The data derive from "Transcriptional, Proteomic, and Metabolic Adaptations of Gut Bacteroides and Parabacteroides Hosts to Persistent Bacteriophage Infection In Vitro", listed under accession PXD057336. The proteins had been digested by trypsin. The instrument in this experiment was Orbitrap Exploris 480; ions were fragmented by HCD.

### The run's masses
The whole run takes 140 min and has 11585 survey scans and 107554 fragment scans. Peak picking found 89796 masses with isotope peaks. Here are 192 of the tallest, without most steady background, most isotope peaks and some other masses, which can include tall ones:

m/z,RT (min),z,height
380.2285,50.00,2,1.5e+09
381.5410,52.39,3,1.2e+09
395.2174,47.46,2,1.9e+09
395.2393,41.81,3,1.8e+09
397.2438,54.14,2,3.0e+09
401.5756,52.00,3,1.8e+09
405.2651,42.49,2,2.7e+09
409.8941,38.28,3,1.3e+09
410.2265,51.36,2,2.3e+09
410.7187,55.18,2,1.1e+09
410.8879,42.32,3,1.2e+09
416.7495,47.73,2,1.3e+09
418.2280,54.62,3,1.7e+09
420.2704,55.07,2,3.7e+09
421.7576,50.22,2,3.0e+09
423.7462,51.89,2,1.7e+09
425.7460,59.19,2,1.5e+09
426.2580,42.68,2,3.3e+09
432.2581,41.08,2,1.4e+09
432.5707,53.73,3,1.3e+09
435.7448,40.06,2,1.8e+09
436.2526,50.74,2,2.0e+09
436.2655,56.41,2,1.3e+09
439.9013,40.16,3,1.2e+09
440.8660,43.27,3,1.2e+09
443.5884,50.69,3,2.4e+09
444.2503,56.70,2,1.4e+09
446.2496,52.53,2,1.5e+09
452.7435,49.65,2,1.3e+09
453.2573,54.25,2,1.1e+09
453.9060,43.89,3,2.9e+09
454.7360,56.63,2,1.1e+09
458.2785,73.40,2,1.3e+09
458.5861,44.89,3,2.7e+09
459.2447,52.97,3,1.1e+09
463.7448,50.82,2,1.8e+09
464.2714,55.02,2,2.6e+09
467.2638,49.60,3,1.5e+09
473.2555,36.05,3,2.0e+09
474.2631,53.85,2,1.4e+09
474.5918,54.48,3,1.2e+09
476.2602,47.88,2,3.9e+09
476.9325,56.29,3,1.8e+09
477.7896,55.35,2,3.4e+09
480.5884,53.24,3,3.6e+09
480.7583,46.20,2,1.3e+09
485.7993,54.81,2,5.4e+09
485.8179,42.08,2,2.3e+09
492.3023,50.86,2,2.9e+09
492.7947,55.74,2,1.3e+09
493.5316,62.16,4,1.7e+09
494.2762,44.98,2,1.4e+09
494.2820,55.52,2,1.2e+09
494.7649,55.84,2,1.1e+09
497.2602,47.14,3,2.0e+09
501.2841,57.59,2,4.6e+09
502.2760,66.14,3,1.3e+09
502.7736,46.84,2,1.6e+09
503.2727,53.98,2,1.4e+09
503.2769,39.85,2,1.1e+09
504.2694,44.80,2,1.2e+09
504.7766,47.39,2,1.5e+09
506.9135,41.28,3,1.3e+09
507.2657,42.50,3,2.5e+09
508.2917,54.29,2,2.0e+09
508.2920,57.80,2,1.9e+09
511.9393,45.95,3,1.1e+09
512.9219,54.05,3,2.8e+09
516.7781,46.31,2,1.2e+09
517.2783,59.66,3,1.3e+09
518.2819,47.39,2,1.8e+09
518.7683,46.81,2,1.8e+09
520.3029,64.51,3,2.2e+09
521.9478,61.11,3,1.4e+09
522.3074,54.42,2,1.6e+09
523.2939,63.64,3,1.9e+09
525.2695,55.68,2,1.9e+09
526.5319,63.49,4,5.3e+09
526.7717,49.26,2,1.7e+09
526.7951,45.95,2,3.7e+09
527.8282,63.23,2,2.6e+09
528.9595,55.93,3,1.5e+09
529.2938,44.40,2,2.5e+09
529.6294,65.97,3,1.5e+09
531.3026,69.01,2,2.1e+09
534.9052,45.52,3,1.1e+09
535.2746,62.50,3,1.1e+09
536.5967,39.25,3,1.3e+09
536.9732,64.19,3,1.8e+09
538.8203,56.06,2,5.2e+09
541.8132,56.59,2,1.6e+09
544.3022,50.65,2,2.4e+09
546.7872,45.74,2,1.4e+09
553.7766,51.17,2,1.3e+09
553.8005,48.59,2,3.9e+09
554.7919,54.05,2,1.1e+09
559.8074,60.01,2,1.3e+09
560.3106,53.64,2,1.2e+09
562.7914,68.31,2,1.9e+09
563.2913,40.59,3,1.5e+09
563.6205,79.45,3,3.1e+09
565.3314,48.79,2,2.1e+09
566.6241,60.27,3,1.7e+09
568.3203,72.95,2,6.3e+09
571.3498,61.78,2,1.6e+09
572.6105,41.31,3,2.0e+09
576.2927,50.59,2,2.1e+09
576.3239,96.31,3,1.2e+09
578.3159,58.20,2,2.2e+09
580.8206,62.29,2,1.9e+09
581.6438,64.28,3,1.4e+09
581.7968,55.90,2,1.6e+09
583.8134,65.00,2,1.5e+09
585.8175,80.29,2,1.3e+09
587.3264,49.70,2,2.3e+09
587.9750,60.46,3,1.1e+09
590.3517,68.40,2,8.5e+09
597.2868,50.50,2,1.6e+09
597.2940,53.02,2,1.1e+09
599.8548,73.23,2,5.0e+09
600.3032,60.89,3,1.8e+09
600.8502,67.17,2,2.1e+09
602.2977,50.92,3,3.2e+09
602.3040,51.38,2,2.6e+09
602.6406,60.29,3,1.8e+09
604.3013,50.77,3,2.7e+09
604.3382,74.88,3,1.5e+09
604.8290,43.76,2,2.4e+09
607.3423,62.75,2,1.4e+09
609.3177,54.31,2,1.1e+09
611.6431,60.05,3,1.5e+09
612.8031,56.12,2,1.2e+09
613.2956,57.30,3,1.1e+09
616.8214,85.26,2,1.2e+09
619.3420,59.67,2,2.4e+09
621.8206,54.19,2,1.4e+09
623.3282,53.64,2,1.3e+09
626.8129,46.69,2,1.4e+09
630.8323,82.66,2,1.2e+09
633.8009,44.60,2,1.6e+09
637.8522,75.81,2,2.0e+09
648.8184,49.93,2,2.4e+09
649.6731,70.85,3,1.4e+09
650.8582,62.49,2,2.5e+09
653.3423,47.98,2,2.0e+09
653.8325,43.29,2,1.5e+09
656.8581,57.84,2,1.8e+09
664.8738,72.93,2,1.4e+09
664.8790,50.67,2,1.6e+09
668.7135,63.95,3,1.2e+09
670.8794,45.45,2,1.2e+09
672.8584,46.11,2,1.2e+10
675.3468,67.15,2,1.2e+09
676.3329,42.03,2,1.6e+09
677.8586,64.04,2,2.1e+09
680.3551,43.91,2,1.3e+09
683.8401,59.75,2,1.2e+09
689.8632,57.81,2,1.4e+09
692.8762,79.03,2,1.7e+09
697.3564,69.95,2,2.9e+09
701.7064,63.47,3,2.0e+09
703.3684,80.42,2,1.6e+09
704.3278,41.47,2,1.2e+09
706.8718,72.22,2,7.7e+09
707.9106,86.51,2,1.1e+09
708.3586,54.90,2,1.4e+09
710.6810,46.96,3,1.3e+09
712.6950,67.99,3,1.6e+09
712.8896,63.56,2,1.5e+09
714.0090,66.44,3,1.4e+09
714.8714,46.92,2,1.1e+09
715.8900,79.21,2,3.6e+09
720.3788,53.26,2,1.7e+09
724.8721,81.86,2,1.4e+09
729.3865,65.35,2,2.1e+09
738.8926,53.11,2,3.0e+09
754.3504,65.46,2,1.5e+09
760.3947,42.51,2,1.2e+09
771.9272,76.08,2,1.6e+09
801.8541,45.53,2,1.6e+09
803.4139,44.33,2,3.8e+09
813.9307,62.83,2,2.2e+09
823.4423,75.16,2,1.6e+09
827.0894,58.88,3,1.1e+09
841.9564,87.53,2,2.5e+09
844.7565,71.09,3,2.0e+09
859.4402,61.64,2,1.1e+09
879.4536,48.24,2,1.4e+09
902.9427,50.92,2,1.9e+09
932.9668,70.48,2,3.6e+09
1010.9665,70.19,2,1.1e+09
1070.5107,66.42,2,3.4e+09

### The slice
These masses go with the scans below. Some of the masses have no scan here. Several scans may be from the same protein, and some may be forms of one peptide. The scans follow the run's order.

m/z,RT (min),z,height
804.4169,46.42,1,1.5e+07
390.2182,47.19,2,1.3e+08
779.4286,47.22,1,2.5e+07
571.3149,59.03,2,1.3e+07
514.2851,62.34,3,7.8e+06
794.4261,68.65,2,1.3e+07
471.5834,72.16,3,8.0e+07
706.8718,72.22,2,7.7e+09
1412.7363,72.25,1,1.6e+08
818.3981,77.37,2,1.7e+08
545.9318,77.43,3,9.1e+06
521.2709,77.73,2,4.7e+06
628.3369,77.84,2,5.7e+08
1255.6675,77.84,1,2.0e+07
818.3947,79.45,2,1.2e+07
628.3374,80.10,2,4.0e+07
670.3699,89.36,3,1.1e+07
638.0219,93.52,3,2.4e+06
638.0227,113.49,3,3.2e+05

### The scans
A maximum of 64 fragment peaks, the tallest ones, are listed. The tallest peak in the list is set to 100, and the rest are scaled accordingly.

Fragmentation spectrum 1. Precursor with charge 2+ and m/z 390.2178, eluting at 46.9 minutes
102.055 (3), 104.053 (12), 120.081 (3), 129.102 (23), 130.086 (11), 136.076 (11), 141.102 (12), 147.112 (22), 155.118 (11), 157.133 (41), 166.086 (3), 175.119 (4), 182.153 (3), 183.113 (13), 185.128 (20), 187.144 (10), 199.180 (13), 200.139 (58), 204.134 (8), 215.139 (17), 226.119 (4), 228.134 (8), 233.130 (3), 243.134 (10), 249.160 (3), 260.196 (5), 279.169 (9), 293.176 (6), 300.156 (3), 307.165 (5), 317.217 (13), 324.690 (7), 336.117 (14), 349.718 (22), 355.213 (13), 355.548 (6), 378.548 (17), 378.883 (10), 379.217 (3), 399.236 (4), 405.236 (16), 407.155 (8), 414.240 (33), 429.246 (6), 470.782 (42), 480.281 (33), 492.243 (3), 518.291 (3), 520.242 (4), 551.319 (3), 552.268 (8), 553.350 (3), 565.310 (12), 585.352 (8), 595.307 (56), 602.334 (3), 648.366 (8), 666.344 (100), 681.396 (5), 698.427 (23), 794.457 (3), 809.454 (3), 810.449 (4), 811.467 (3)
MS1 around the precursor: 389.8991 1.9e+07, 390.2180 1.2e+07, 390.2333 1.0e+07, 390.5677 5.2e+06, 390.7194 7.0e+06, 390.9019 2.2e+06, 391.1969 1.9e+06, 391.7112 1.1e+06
Assigned peaks:
147.112	y1+
260.196	y2+
317.217	y3+
480.281	y4+
595.307	y5+
666.344	y6+
185.128	b2+
300.156	b3+
520.242	b5+
129.102	y1-H2O+
130.086	y1-NH3+
157.133	a2+
492.243	a5+
336.117	internal DYG
407.155	internal ADYG
136.076	imm(Y)
Best hit: LADYGLK
Confidence in the match: very strong, 99%
From: DUF4988 domain-containing protein (DWX27_08200, A0A412P9Z9, Bacteroides intestinalis)

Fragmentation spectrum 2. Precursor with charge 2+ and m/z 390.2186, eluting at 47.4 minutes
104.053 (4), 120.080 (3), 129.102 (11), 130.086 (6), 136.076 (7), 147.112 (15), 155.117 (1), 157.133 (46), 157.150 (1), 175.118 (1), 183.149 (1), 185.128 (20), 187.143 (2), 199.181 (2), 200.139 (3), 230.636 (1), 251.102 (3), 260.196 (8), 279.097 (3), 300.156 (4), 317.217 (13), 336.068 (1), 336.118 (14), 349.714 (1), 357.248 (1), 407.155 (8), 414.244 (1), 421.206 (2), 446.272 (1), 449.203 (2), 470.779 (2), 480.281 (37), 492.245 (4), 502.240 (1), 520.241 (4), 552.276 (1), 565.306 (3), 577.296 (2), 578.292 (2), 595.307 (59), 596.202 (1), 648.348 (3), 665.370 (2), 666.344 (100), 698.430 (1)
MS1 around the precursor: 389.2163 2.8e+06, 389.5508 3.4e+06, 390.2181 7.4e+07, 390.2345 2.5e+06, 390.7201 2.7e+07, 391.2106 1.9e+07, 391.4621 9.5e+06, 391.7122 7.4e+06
Same precursor as scan 1 and at about the same time. Recurring here: scan 1's b3+, b5+, y1+, y2+, y3+, y4+, y5+ and y6+.
Assigned peaks:
147.112	y1+
260.196	y2+
317.217	y3+
480.281	y4+
595.307	y5+
666.344	y6+
185.128	b2+
300.156	b3+
520.241	b5+
129.102	y1-H2O+
130.086	y1-NH3+
577.296	y5-H2O+
157.133	a2+
492.245	a5+
251.102	internal DY-CO
279.097	internal DY
336.118	internal DYG
407.155	internal ADYG
449.203	internal DYGL
136.076	imm(Y)
Best hit: LADYGLK
Confidence in the match: very strong, 99%
From: DUF4988 domain-containing protein (DWX27_08200, A0A412P9Z9, Bacteroides intestinalis)

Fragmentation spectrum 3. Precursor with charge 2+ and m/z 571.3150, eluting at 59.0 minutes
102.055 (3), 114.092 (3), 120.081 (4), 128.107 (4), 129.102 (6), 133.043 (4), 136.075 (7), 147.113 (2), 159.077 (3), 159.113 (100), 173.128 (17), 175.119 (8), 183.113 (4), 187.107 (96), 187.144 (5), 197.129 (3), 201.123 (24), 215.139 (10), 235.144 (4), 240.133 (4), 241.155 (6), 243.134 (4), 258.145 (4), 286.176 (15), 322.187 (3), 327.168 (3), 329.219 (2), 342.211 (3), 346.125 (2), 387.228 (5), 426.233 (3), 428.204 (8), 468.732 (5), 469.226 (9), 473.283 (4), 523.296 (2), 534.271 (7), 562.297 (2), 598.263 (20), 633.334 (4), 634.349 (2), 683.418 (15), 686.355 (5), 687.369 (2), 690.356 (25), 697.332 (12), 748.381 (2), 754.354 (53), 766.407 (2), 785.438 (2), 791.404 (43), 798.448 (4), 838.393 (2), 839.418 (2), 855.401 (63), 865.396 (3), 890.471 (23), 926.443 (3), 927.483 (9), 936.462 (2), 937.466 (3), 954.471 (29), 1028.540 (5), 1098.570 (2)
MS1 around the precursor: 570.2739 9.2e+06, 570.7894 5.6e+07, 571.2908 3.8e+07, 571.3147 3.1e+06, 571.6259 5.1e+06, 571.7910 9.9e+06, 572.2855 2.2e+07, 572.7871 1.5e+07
Assigned peaks:
175.119	y1+
473.283	y5+
683.418	y7+
342.211	y7++
798.448	y8+
927.483	y9+
1028.540	y10+
215.139	b2+
197.129	b2-H2O+
187.144	a2+
102.055	imm(E)
Best hit: ITEDPIAAVGR
Confidence in the match: strong, 85%
Competing matches: something else - very weak, 15%
From: DUF4988 domain-containing protein (DWX27_08200, A0A412P9Z9, Bacteroides intestinalis)

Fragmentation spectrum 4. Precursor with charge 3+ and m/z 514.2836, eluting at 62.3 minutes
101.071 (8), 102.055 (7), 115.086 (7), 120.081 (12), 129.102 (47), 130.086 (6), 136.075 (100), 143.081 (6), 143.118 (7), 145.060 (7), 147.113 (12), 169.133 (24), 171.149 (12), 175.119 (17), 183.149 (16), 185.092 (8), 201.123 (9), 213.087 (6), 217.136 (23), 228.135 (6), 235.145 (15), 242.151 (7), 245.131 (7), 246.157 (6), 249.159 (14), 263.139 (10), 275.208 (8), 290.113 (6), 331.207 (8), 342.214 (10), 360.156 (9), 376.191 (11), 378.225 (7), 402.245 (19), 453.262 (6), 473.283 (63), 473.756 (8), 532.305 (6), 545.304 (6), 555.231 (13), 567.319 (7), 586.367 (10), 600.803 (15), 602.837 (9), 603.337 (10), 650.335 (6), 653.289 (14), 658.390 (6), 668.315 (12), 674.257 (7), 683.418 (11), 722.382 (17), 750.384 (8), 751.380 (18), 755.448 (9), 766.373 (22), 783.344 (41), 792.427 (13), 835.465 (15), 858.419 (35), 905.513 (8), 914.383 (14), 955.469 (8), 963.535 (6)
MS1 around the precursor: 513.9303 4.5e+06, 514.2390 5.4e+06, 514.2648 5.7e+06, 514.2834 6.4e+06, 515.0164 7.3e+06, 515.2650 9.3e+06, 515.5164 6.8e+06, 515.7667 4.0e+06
Against scan 3, this peptide measures about 399.21 Da heavier. Recurring here: that scan's y1+, y5+, y7+ and y7++.
Assigned peaks:
175.119	y1+
331.207	y3+
402.245	y4+
473.283	y5+
586.367	y6+
683.418	y7+
342.214	y7++
858.419	b8+
955.469	b9+
228.135	internal AVG
242.151	internal AAV
102.055	imm(E)
Best hit: KVGDITEDPIAAVGR
Confidence in the match: strong, 90%
From: DUF4988 domain-containing protein (DWX27_08200, A0A412P9Z9, Bacteroides intestinalis)

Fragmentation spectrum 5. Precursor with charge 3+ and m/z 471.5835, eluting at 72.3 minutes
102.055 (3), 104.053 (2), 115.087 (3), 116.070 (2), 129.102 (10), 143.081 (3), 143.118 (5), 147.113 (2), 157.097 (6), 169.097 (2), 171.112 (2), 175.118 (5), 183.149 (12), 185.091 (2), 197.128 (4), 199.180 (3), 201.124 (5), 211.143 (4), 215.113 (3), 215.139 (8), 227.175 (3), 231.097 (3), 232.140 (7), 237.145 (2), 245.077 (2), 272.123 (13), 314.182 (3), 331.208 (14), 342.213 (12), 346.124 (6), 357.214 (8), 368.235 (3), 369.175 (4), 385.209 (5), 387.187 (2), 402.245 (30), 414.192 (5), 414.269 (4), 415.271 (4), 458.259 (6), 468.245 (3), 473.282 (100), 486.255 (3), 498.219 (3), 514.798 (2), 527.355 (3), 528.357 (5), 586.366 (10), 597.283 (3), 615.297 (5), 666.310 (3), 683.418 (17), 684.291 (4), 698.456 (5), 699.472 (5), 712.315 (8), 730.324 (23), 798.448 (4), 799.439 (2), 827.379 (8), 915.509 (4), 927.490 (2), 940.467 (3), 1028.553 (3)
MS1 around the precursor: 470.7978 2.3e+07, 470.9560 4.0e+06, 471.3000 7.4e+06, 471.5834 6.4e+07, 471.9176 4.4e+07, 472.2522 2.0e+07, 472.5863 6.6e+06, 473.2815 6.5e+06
Relative to scan 4, the neutral mass is about 128.10 Da lighter. Shared peaks include scan 4's y1+, y3+, y4+, y5+, y6+, y7+ and y7++. Moved by the same mass: scan 4's b8+ to 730.324 (b7+ here), b9+ to 827.379 (b8+ here).
Assigned peaks:
175.118	y1+
232.140	y2+
331.208	y3+
402.245	y4+
473.282	y5+
237.145	y5++
586.366	y6+
683.418	y7+
342.213	y7++
798.448	y8+
927.490	y9+
157.097	b2+
272.123	b3+
385.209	b4+
486.255	b5+
615.297	b6+
730.324	b7+
827.379	b8+
940.467	b9+
215.113	y2-NH3+
314.182	y3-NH3+
468.245	b5-H2O+
597.283	b6-H2O+
712.315	b7-H2O+
129.102	a2+
357.214	a4+
458.259	a5+
115.087	internal AA-CO
143.081	internal AA
143.118	internal AV-CO
171.112	internal AV
183.149	internal PI-CO
197.128	internal IT-H2O
211.143	internal PI
215.139	internal IT
231.097	internal TE
245.077	internal ED
346.124	internal TED
387.187	internal GDIT
102.055	imm(E)
Best hit: VGDITEDPIAAVGR
Confidence in the match: very strong, 99%
From: DUF4988 domain-containing protein (DWX27_08200, A0A412P9Z9, Bacteroides intestinalis)

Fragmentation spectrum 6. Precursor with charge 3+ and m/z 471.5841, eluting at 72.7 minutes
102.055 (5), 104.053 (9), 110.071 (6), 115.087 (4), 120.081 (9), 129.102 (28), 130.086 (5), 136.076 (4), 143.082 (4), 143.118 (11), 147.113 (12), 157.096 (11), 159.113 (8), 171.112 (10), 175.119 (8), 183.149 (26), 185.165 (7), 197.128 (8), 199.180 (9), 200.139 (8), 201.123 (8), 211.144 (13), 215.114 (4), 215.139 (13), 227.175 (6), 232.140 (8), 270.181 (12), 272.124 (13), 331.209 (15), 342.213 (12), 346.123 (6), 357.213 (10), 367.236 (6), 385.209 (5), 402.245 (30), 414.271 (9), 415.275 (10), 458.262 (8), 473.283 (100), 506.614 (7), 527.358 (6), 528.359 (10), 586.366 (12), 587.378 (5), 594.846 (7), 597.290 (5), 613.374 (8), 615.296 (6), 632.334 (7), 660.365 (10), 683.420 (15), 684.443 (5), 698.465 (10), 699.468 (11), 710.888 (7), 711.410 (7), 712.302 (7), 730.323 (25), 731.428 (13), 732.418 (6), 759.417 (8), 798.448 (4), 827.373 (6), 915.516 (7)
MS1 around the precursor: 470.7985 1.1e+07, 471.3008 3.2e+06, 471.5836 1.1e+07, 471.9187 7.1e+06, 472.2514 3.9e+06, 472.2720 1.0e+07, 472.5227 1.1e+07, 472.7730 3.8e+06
Same precursor as scan 5 and at about the same time. The peaks in common include scan 5's y2+, y3+, y4+, y5+, y6+, y7+, y7++ and y8+.
Assigned peaks:
175.119	y1+
232.140	y2+
331.209	y3+
402.245	y4+
473.283	y5+
586.366	y6+
683.420	y7+
342.213	y7++
798.448	y8+
157.096	b2+
272.124	b3+
385.209	b4+
615.296	b6+
730.323	b7+
827.373	b8+
215.114	y2-NH3+
597.290	b6-H2O+
129.102	a2+
357.213	a4+
115.087	internal AA-CO
143.082	internal AA
143.118	internal AV-CO
171.112	internal AV
183.149	internal PI-CO
197.128	internal IT-H2O
211.144	internal PI
215.139	internal IT
346.123	internal TED
102.055	imm(E)
Best hit: VGDITEDPIAAVGR
Confidence in the match: very strong, 99%
From: DUF4988 domain-containing protein (DWX27_08200, A0A412P9Z9, Bacteroides intestinalis)

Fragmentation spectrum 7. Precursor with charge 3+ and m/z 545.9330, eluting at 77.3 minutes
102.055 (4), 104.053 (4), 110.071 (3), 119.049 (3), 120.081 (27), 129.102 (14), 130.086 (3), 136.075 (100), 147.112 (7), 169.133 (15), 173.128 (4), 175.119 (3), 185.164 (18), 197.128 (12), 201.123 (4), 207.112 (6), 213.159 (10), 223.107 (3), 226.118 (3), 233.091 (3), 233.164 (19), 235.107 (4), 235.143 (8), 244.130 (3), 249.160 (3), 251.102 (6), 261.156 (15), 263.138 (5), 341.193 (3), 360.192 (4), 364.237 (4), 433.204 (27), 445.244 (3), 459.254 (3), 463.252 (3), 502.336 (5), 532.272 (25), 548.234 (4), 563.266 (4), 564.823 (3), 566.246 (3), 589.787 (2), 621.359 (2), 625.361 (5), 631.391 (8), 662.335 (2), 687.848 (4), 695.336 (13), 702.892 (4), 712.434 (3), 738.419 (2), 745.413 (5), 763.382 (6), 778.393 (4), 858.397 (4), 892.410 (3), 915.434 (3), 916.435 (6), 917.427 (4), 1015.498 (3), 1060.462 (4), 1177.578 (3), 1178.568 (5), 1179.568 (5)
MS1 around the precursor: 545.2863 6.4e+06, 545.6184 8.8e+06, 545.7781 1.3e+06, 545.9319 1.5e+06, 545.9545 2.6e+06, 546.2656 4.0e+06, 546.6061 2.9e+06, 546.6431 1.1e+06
Assigned peaks:
147.112	y1+
261.156	y2+
433.204	y4+
532.272	y5+
695.336	y6+
858.397	y7+
1060.462	y9+
213.159	b2+
463.252	b4+
778.393	b7+
129.102	y1-H2O+
130.086	y1-NH3+
244.130	y2-NH3+
445.244	b4-H2O+
185.164	a2+
173.128	internal SL-CO
201.123	internal SL
223.107	internal YS-CO
233.091	internal YS-H2O
235.143	internal VY-CO
251.102	internal YS
263.138	internal VY
136.075	imm(Y)
Best hit: LVYSLSDYYVGDNK
Confidence in the match: very strong, 99%
From: DUF4988 domain-containing protein (DWX27_08200, A0A412P9Z9, Bacteroides intestinalis)

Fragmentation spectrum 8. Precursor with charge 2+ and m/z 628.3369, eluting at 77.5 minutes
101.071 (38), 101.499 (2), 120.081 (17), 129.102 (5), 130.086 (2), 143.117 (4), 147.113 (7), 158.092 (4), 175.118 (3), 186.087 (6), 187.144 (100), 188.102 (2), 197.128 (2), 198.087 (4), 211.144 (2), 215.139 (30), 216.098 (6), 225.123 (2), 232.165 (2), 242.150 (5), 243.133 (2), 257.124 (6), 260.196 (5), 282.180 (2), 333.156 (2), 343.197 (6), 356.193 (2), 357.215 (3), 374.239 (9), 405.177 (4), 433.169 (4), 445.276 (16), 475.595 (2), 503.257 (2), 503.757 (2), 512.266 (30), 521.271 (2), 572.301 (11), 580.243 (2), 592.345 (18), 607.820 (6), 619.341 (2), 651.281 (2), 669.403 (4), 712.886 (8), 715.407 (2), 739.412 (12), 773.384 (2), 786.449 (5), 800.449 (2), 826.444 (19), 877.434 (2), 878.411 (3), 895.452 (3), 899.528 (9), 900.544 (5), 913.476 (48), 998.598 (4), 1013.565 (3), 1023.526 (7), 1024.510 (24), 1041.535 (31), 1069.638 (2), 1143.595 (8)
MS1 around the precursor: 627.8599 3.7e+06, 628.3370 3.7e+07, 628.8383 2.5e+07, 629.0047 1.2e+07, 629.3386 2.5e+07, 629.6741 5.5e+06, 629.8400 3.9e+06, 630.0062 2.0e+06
Assigned peaks:
147.113	y1+
260.196	y2+
374.239	y3+
445.276	y4+
592.345	y5+
739.412	y6+
826.444	y7+
913.476	y8+
1041.535	y9+
521.271	y9++
215.139	b2+
343.197	b3+
129.102	y1-H2O+
130.086	y1-NH3+
357.215	y3-NH3+
1023.526	y9-H2O+
1024.510	y9-NH3+
512.266	y9-H2O++
197.128	b2-H2O+
187.144	a2+
188.102	internal QS-CO
198.087	internal QS-H2O
216.098	internal QS
242.150	internal LQ
333.156	internal FAN
101.071	imm(Q)
120.081	imm(F)
Best hit: TLQSSFFANLK
Confidence in the match: very strong, 99%
From: DUF4988 domain-containing protein (DWX27_08200, A0A412P9Z9, Bacteroides intestinalis)
Probable co-eluting peptide: NAAVLAQALIDR, charge 2, m/z 627.86; its peaks: y1+ 175.118, b2+ 186.087, b3+ 257.124, b4+ 356.193, y6+ 715.407, y7+ 786.449, y8+ 899.528, y9+ 998.598, y10+ 1069.638

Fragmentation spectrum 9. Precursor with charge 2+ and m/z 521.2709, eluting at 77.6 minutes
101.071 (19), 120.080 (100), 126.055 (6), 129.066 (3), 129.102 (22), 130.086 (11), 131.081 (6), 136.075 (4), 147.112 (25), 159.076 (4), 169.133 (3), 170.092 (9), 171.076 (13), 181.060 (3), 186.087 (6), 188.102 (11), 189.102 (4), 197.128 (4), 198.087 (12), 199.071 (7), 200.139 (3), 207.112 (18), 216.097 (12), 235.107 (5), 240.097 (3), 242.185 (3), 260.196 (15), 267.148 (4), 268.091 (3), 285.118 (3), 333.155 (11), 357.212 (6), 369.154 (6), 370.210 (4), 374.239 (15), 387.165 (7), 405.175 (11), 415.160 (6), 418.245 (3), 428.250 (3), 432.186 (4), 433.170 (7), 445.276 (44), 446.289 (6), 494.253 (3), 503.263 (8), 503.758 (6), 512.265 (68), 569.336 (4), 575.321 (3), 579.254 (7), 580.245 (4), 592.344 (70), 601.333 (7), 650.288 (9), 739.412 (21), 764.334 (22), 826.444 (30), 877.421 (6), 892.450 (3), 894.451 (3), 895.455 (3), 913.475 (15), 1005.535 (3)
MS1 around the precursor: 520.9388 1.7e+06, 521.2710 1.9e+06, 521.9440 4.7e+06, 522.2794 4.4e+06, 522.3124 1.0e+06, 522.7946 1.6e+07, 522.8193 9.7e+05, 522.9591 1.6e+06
Compared with scan 8, this peptide measures about 214.13 Da lighter. The peaks in common include scan 8's y1+, y2+, y3+, y4+, y5+, y6+, y7+ and y8+.
Assigned peaks:
147.112	y1+
260.196	y2+
374.239	y3+
445.276	y4+
592.344	y5+
739.412	y6+
370.210	y6++
826.444	y7+
913.475	y8+
216.097	b2+
129.102	y1-H2O+
130.086	y1-NH3+
242.185	y2-H2O+
357.212	y3-NH3+
428.250	y4-NH3+
575.321	y5-NH3+
198.087	b2-H2O+
199.071	b2-NH3+
285.118	b3-H2O+
432.186	b4-H2O+
433.170	b4-NH3+
579.254	b5-H2O+
650.288	b6-H2O+
764.334	b7-H2O+
877.421	b8-H2O+
101.071	a1+
188.102	a2+
512.265	precursor-H2O++
186.087	internal AN
207.112	internal SF-CO
235.107	internal SF
333.155	internal FAN
120.080	imm(F)
Best hit: QSSFFANLK
Confidence in the match: very strong, 99%
From: DUF4988 domain-containing protein (DWX27_08200, A0A412P9Z9, Bacteroides intestinalis)

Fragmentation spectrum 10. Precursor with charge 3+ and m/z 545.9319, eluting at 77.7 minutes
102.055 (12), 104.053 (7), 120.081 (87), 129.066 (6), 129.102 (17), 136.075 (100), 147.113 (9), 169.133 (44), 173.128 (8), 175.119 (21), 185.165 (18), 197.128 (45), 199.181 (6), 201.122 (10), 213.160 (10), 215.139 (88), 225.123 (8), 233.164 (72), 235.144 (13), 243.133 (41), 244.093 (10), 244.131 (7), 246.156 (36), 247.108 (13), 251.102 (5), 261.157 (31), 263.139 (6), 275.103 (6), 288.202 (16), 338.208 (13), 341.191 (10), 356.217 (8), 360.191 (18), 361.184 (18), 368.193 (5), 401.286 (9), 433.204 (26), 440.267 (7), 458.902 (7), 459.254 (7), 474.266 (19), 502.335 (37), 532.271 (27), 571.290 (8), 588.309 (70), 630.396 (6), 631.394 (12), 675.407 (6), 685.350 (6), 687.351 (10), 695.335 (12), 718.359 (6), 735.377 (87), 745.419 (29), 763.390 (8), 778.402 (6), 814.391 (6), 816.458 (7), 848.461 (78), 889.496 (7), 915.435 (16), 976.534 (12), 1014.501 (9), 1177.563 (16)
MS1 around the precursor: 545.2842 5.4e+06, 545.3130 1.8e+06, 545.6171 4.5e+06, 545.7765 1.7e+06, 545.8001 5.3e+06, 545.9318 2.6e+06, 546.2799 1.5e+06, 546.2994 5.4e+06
The same precursor as scan 7 and at about the same time. The peaks in common include scan 7's b2+, b7+, y1+, y2+, y4+, y5+ and y6+.
Assigned peaks:
147.113	y1+
261.157	y2+
433.204	y4+
532.271	y5+
695.335	y6+
213.160	b2+
778.402	b7+
129.102	y1-H2O+
244.131	y2-NH3+
185.165	a2+
136.075	imm(Y)
Best hit: LVYSLSDYYVGDNK
Confidence in the match: very strong, 99%
From: DUF4988 domain-containing protein (DWX27_08200, A0A412P9Z9, Bacteroides intestinalis)
Probable co-eluting peptide: EILFNIDAR, charge 2, m/z 545.80; its peaks: y1+ 175.119, b2+ 243.133, y2+ 246.156, b3+ 356.217, y3+ 361.184, y4+ 474.266, y5+ 588.309, y6+ 735.377, y7+ 848.461

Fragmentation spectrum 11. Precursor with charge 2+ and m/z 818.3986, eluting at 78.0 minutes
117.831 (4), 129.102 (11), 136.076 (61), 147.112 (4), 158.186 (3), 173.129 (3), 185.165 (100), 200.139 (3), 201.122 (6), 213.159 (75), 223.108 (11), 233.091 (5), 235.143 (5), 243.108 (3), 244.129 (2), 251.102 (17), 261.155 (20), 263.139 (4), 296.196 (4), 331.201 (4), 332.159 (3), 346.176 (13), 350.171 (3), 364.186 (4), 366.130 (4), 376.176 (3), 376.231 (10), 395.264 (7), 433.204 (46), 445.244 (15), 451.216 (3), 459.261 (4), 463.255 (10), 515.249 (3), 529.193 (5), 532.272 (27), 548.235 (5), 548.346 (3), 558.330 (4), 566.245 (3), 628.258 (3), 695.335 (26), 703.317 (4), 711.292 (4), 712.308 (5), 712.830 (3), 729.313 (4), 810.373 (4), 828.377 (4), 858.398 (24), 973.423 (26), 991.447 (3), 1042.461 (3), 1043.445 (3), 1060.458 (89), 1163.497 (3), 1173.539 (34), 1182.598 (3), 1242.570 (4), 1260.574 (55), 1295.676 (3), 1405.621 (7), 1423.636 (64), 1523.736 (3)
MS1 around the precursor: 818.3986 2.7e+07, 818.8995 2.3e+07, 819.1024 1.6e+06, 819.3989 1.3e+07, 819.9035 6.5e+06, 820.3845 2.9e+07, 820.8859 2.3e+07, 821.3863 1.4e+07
Same neutral mass as scan 7, at another charge. The peaks in common include scan 7's b4+, y1+, y2+, y4+, y5+, y6+, y7+ and y9+.
Assigned peaks:
147.112	y1+
261.155	y2+
433.204	y4+
532.272	y5+
695.335	y6+
858.398	y7+
973.423	y8+
1060.458	y9+
1173.539	y10+
1260.574	y11+
1423.636	y12+
213.159	b2+
463.255	b4+
129.102	y1-H2O+
244.129	y2-NH3+
515.249	y5-NH3+
1242.570	y11-H2O+
1405.621	y12-H2O+
703.317	y12-H2O++
445.244	b4-H2O+
558.330	b5-H2O+
185.165	a2+
173.129	internal SL-CO
201.122	internal SL
223.108	internal YS-CO
233.091	internal YS-H2O
235.143	internal VY-CO
251.102	internal YS
263.139	internal VY
332.159	internal VYS-H2O
346.176	internal YSL-H2O
350.171	internal VYS
364.186	internal YSL
366.130	internal SDY
451.216	internal YSLS
529.193	internal SDYY
136.076	imm(Y)
Best hit: LVYSLSDYYVGDNK
Confidence in the match: very strong, 99%
From: DUF4988 domain-containing protein (DWX27_08200, A0A412P9Z9, Bacteroides intestinalis)

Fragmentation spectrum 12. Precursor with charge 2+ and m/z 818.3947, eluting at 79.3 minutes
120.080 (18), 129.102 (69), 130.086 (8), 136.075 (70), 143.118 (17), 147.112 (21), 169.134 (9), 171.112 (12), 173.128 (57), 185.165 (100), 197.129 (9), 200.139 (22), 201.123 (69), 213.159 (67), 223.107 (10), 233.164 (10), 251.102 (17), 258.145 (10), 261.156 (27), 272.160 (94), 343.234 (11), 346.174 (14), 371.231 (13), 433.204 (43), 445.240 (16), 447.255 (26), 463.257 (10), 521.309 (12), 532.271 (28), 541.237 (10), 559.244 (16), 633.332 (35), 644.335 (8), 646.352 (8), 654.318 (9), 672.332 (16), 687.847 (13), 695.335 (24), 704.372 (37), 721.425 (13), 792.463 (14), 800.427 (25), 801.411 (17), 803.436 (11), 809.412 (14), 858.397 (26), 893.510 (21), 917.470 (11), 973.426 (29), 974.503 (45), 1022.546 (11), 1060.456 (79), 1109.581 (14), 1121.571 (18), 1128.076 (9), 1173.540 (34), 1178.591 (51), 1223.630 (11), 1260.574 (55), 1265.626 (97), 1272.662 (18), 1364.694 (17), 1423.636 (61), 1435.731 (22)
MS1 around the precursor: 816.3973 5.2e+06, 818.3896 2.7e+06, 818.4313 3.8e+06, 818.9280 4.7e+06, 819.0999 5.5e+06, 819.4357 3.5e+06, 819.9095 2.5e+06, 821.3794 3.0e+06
Same neutral mass as scan 10, in a different charge state, but 2 min later. Shared peaks include scan 10's b2+, y1+, y2+, y4+, y5+ and y6+.
Assigned peaks:
147.112	y1+
261.156	y2+
433.204	y4+
532.271	y5+
695.335	y6+
858.397	y7+
973.426	y8+
1060.456	y9+
1173.540	y10+
1260.574	y11+
1423.636	y12+
213.159	b2+
463.257	b4+
129.102	y1-H2O+
130.086	y1-NH3+
445.240	b4-H2O+
185.165	a2+
136.075	imm(Y)
Best hit: LVYSLSDYYVGDNK
Confidence in the match: very strong, 99%
From: DUF4988 domain-containing protein (DWX27_08200, A0A412P9Z9, Bacteroides intestinalis)
Probable co-eluting peptide: TVAVSGFGNVAWGAATK, charge 2, m/z 818.43; its peaks: b2+ 201.123, b3+ 272.160, b4+ 371.231, y5+ 447.255, y6+ 633.332, y7+ 704.372, y8+ 803.436, y10+ 974.503, y11+ 1121.571, y12+ 1178.591, y13+ 1265.626, y14+ 1364.694, y15+ 1435.731

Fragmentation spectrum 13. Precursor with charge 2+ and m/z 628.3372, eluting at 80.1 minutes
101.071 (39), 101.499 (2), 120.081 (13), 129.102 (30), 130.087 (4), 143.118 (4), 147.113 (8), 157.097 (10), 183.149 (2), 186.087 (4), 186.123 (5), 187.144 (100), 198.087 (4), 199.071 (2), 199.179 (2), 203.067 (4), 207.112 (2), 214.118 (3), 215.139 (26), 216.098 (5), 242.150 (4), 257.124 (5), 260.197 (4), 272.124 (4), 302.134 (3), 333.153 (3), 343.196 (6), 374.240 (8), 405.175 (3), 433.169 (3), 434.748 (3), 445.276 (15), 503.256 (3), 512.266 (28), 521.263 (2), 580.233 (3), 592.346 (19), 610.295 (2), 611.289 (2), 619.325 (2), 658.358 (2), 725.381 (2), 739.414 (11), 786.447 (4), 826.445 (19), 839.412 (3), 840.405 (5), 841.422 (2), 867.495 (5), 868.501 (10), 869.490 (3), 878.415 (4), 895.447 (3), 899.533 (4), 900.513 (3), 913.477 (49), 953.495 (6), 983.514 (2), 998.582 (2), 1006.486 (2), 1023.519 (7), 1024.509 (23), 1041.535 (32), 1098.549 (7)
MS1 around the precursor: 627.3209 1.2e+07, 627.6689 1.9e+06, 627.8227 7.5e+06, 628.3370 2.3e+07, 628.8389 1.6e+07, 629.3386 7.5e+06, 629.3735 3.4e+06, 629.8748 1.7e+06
The same precursor as scan 8, but 3 min later. The peaks in common include that scan's y2+, y3+, y4+, y5+, y6+, y7+, y8+ and y9+.
Assigned peaks:
147.113	y1+
260.197	y2+
374.240	y3+
445.276	y4+
592.346	y5+
739.414	y6+
826.445	y7+
913.477	y8+
1041.535	y9+
215.139	b2+
343.196	b3+
129.102	y1-H2O+
130.087	y1-NH3+
1023.519	y9-H2O+
1024.509	y9-NH3+
512.266	y9-H2O++
187.144	a2+
186.087	internal AN
198.087	internal QS-H2O
216.098	internal QS
242.150	internal LQ
333.153	internal FAN
101.071	imm(Q)
120.081	imm(F)
Best hit: TLQSSFFANLK
Confidence in the match: very strong, 99%
From: DUF4988 domain-containing protein (DWX27_08200, A0A412P9Z9, Bacteroides intestinalis)

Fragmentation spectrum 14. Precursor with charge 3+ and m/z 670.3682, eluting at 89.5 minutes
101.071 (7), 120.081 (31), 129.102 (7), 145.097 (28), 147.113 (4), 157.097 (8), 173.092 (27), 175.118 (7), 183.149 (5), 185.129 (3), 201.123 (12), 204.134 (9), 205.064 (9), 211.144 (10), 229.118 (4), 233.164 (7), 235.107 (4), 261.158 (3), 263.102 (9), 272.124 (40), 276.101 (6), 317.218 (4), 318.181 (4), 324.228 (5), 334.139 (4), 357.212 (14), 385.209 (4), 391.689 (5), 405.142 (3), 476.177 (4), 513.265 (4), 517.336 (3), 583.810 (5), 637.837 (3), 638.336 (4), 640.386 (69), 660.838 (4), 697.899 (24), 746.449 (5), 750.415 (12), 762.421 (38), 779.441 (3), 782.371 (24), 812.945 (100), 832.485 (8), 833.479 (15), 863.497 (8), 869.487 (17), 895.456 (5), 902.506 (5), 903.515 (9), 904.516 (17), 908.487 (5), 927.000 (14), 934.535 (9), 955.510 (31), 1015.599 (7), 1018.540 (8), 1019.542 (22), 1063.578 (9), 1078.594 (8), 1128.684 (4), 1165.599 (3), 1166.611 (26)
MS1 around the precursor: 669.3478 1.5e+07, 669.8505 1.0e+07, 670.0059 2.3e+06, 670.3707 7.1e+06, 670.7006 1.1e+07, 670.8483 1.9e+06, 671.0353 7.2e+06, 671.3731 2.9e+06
Relative to scan 6, the neutral mass is about 596.35 Da heavier. The peaks in common include scan 6's b2+, b3+, b4+ and y1+. Shifted by that mass, divided by the ion's charge: that scan's y7++ to 640.386 (y12++ here).
Assigned peaks:
175.118	y1+
640.386	y12++
697.899	y13++
762.421	y14++
812.945	y15++
869.487	y16++
927.000	y17++
955.510	y18++
157.097	b2+
272.124	b3+
385.209	b4+
129.102	a2+
357.212	a4+
183.149	internal PI-CO
185.129	internal IA
201.123	internal DI-CO
211.144	internal PI
229.118	internal DI
Best hit: VGDITEDPIAAVGRMPLVR
Confidence in the match: strong, 90%
From: DUF4988 domain-containing protein (DWX27_08200, A0A412P9Z9, Bacteroides intestinalis)

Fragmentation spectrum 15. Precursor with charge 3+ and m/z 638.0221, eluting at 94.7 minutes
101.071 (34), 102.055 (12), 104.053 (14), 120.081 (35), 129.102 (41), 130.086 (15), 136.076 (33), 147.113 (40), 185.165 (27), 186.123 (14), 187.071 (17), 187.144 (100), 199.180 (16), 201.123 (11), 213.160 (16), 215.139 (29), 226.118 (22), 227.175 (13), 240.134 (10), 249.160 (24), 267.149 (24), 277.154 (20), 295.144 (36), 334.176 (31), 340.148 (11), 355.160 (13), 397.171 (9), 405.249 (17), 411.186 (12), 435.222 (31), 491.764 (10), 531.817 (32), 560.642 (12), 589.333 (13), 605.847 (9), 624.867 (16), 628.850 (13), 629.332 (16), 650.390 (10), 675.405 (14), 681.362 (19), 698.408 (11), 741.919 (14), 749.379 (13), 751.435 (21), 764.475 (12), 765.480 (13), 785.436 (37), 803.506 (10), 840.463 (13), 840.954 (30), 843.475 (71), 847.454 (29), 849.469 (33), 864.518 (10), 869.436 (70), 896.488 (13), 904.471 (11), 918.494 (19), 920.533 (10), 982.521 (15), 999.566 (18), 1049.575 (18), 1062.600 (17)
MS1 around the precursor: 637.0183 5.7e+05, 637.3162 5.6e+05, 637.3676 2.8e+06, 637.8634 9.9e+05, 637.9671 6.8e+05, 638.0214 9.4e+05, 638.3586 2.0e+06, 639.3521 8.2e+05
Relative to scan 8, this peptide measures about 656.39 Da heavier. Recurring here: scan 8's b2+ and y1+. Shifted by that mass, divided by the ion's charge: that scan's y9++ to 849.469 (y16++ here).
Assigned peaks:
147.113	y1+
675.405	y7+
803.506	y8+
624.867	y12++
698.408	y13++
741.919	y14++
785.436	y15++
849.469	y16++
215.139	b2+
129.102	y1-H2O+
130.086	y1-NH3+
201.123	y2-NH3+
840.463	y16-H2O++
840.954	y16-NH3++
187.144	a2+
101.071	imm(Q)
120.081	imm(F)
Best hit: TLQSSFFANLKGSVLTAK
Confidence in the match: strong, 90%
From: DUF4988 domain-containing protein (DWX27_08200, A0A412P9Z9, Bacteroides intestinalis)

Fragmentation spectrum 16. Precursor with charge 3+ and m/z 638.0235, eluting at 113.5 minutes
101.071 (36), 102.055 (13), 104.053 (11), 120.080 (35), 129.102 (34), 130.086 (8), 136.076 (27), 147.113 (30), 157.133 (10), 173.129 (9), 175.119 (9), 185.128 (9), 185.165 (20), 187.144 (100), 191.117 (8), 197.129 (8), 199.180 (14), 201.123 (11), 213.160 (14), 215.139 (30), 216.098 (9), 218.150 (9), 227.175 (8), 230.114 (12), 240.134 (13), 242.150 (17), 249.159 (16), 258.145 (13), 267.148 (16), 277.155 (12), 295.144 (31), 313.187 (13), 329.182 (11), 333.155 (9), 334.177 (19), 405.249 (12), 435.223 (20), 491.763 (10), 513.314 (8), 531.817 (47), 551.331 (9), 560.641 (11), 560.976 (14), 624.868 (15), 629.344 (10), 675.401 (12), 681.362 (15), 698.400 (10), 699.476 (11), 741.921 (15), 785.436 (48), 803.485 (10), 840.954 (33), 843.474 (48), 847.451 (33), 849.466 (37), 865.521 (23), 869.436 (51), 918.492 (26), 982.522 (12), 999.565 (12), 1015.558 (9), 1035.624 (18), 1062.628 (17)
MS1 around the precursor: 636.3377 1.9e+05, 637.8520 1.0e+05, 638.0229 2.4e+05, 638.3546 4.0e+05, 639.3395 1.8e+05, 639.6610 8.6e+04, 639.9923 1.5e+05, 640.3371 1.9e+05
The same precursor as scan 15, but 19 min later. Shared peaks include that scan's b2+, y1+, y7+, y12++, y13++, y14++, y15++ and y16++.
Assigned peaks:
147.113	y1+
218.150	y2+
675.401	y7+
803.485	y8+
551.331	y11++
624.868	y12++
698.400	y13++
741.921	y14++
785.436	y15++
849.466	y16++
215.139	b2+
129.102	y1-H2O+
130.086	y1-NH3+
201.123	y2-NH3+
840.954	y16-NH3++
197.129	b2-H2O+
187.144	a2+
329.182	internal LQS
333.155	internal FAN
101.071	imm(Q)
120.080	imm(F)
Best hit: TLQSSFFANLKGSVLTAK
Confidence in the match: very strong, 99%
From: DUF4988 domain-containing protein (DWX27_08200, A0A412P9Z9, Bacteroides intestinalis)

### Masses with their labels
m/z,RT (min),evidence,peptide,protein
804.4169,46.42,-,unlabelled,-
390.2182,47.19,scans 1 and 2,LADYGLK,DUF4988 domain-containing protein (A0A412P9Z9)
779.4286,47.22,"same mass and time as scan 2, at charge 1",LADYGLK,DUF4988 domain-containing protein (A0A412P9Z9)
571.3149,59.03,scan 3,ITEDPIAAVGR,DUF4988 domain-containing protein (A0A412P9Z9)
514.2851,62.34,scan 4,KVGDITEDPIAAVGR,DUF4988 domain-containing protein (A0A412P9Z9)
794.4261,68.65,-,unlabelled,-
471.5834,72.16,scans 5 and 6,VGDITEDPIAAVGR,DUF4988 domain-containing protein (A0A412P9Z9)
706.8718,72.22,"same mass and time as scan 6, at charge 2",VGDITEDPIAAVGR,DUF4988 domain-containing protein (A0A412P9Z9)
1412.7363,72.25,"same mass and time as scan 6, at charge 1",VGDITEDPIAAVGR,DUF4988 domain-containing protein (A0A412P9Z9)
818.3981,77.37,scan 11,LVYSLSDYYVGDNK,DUF4988 domain-containing protein (A0A412P9Z9)
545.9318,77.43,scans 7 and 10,LVYSLSDYYVGDNK,DUF4988 domain-containing protein (A0A412P9Z9)
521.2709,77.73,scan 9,QSSFFANLK,DUF4988 domain-containing protein (A0A412P9Z9)
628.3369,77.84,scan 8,TLQSSFFANLK,DUF4988 domain-containing protein (A0A412P9Z9)
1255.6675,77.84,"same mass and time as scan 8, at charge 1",TLQSSFFANLK,DUF4988 domain-containing protein (A0A412P9Z9)
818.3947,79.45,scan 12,LVYSLSDYYVGDNK,DUF4988 domain-containing protein (A0A412P9Z9)
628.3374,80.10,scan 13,TLQSSFFANLK,DUF4988 domain-containing protein (A0A412P9Z9)
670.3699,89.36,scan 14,VGDITEDPIAAVGRMPLVR,DUF4988 domain-containing protein (A0A412P9Z9)
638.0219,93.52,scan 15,TLQSSFFANLKGSVLTAK,DUF4988 domain-containing protein (A0A412P9Z9)
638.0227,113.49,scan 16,TLQSSFFANLKGSVLTAK,DUF4988 domain-containing protein (A0A412P9Z9)

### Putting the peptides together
- Scans 1, 2, 3, 4, 5, 6, 7, 8, 9, 10, 11, 12, 13, 14, 15 and 16: 9 peptides of DUF4988 domain-containing protein (DWX27_08200, A0A412P9Z9, Bacteroides intestinalis). These scans cover residues 429-486 of its 963 residues.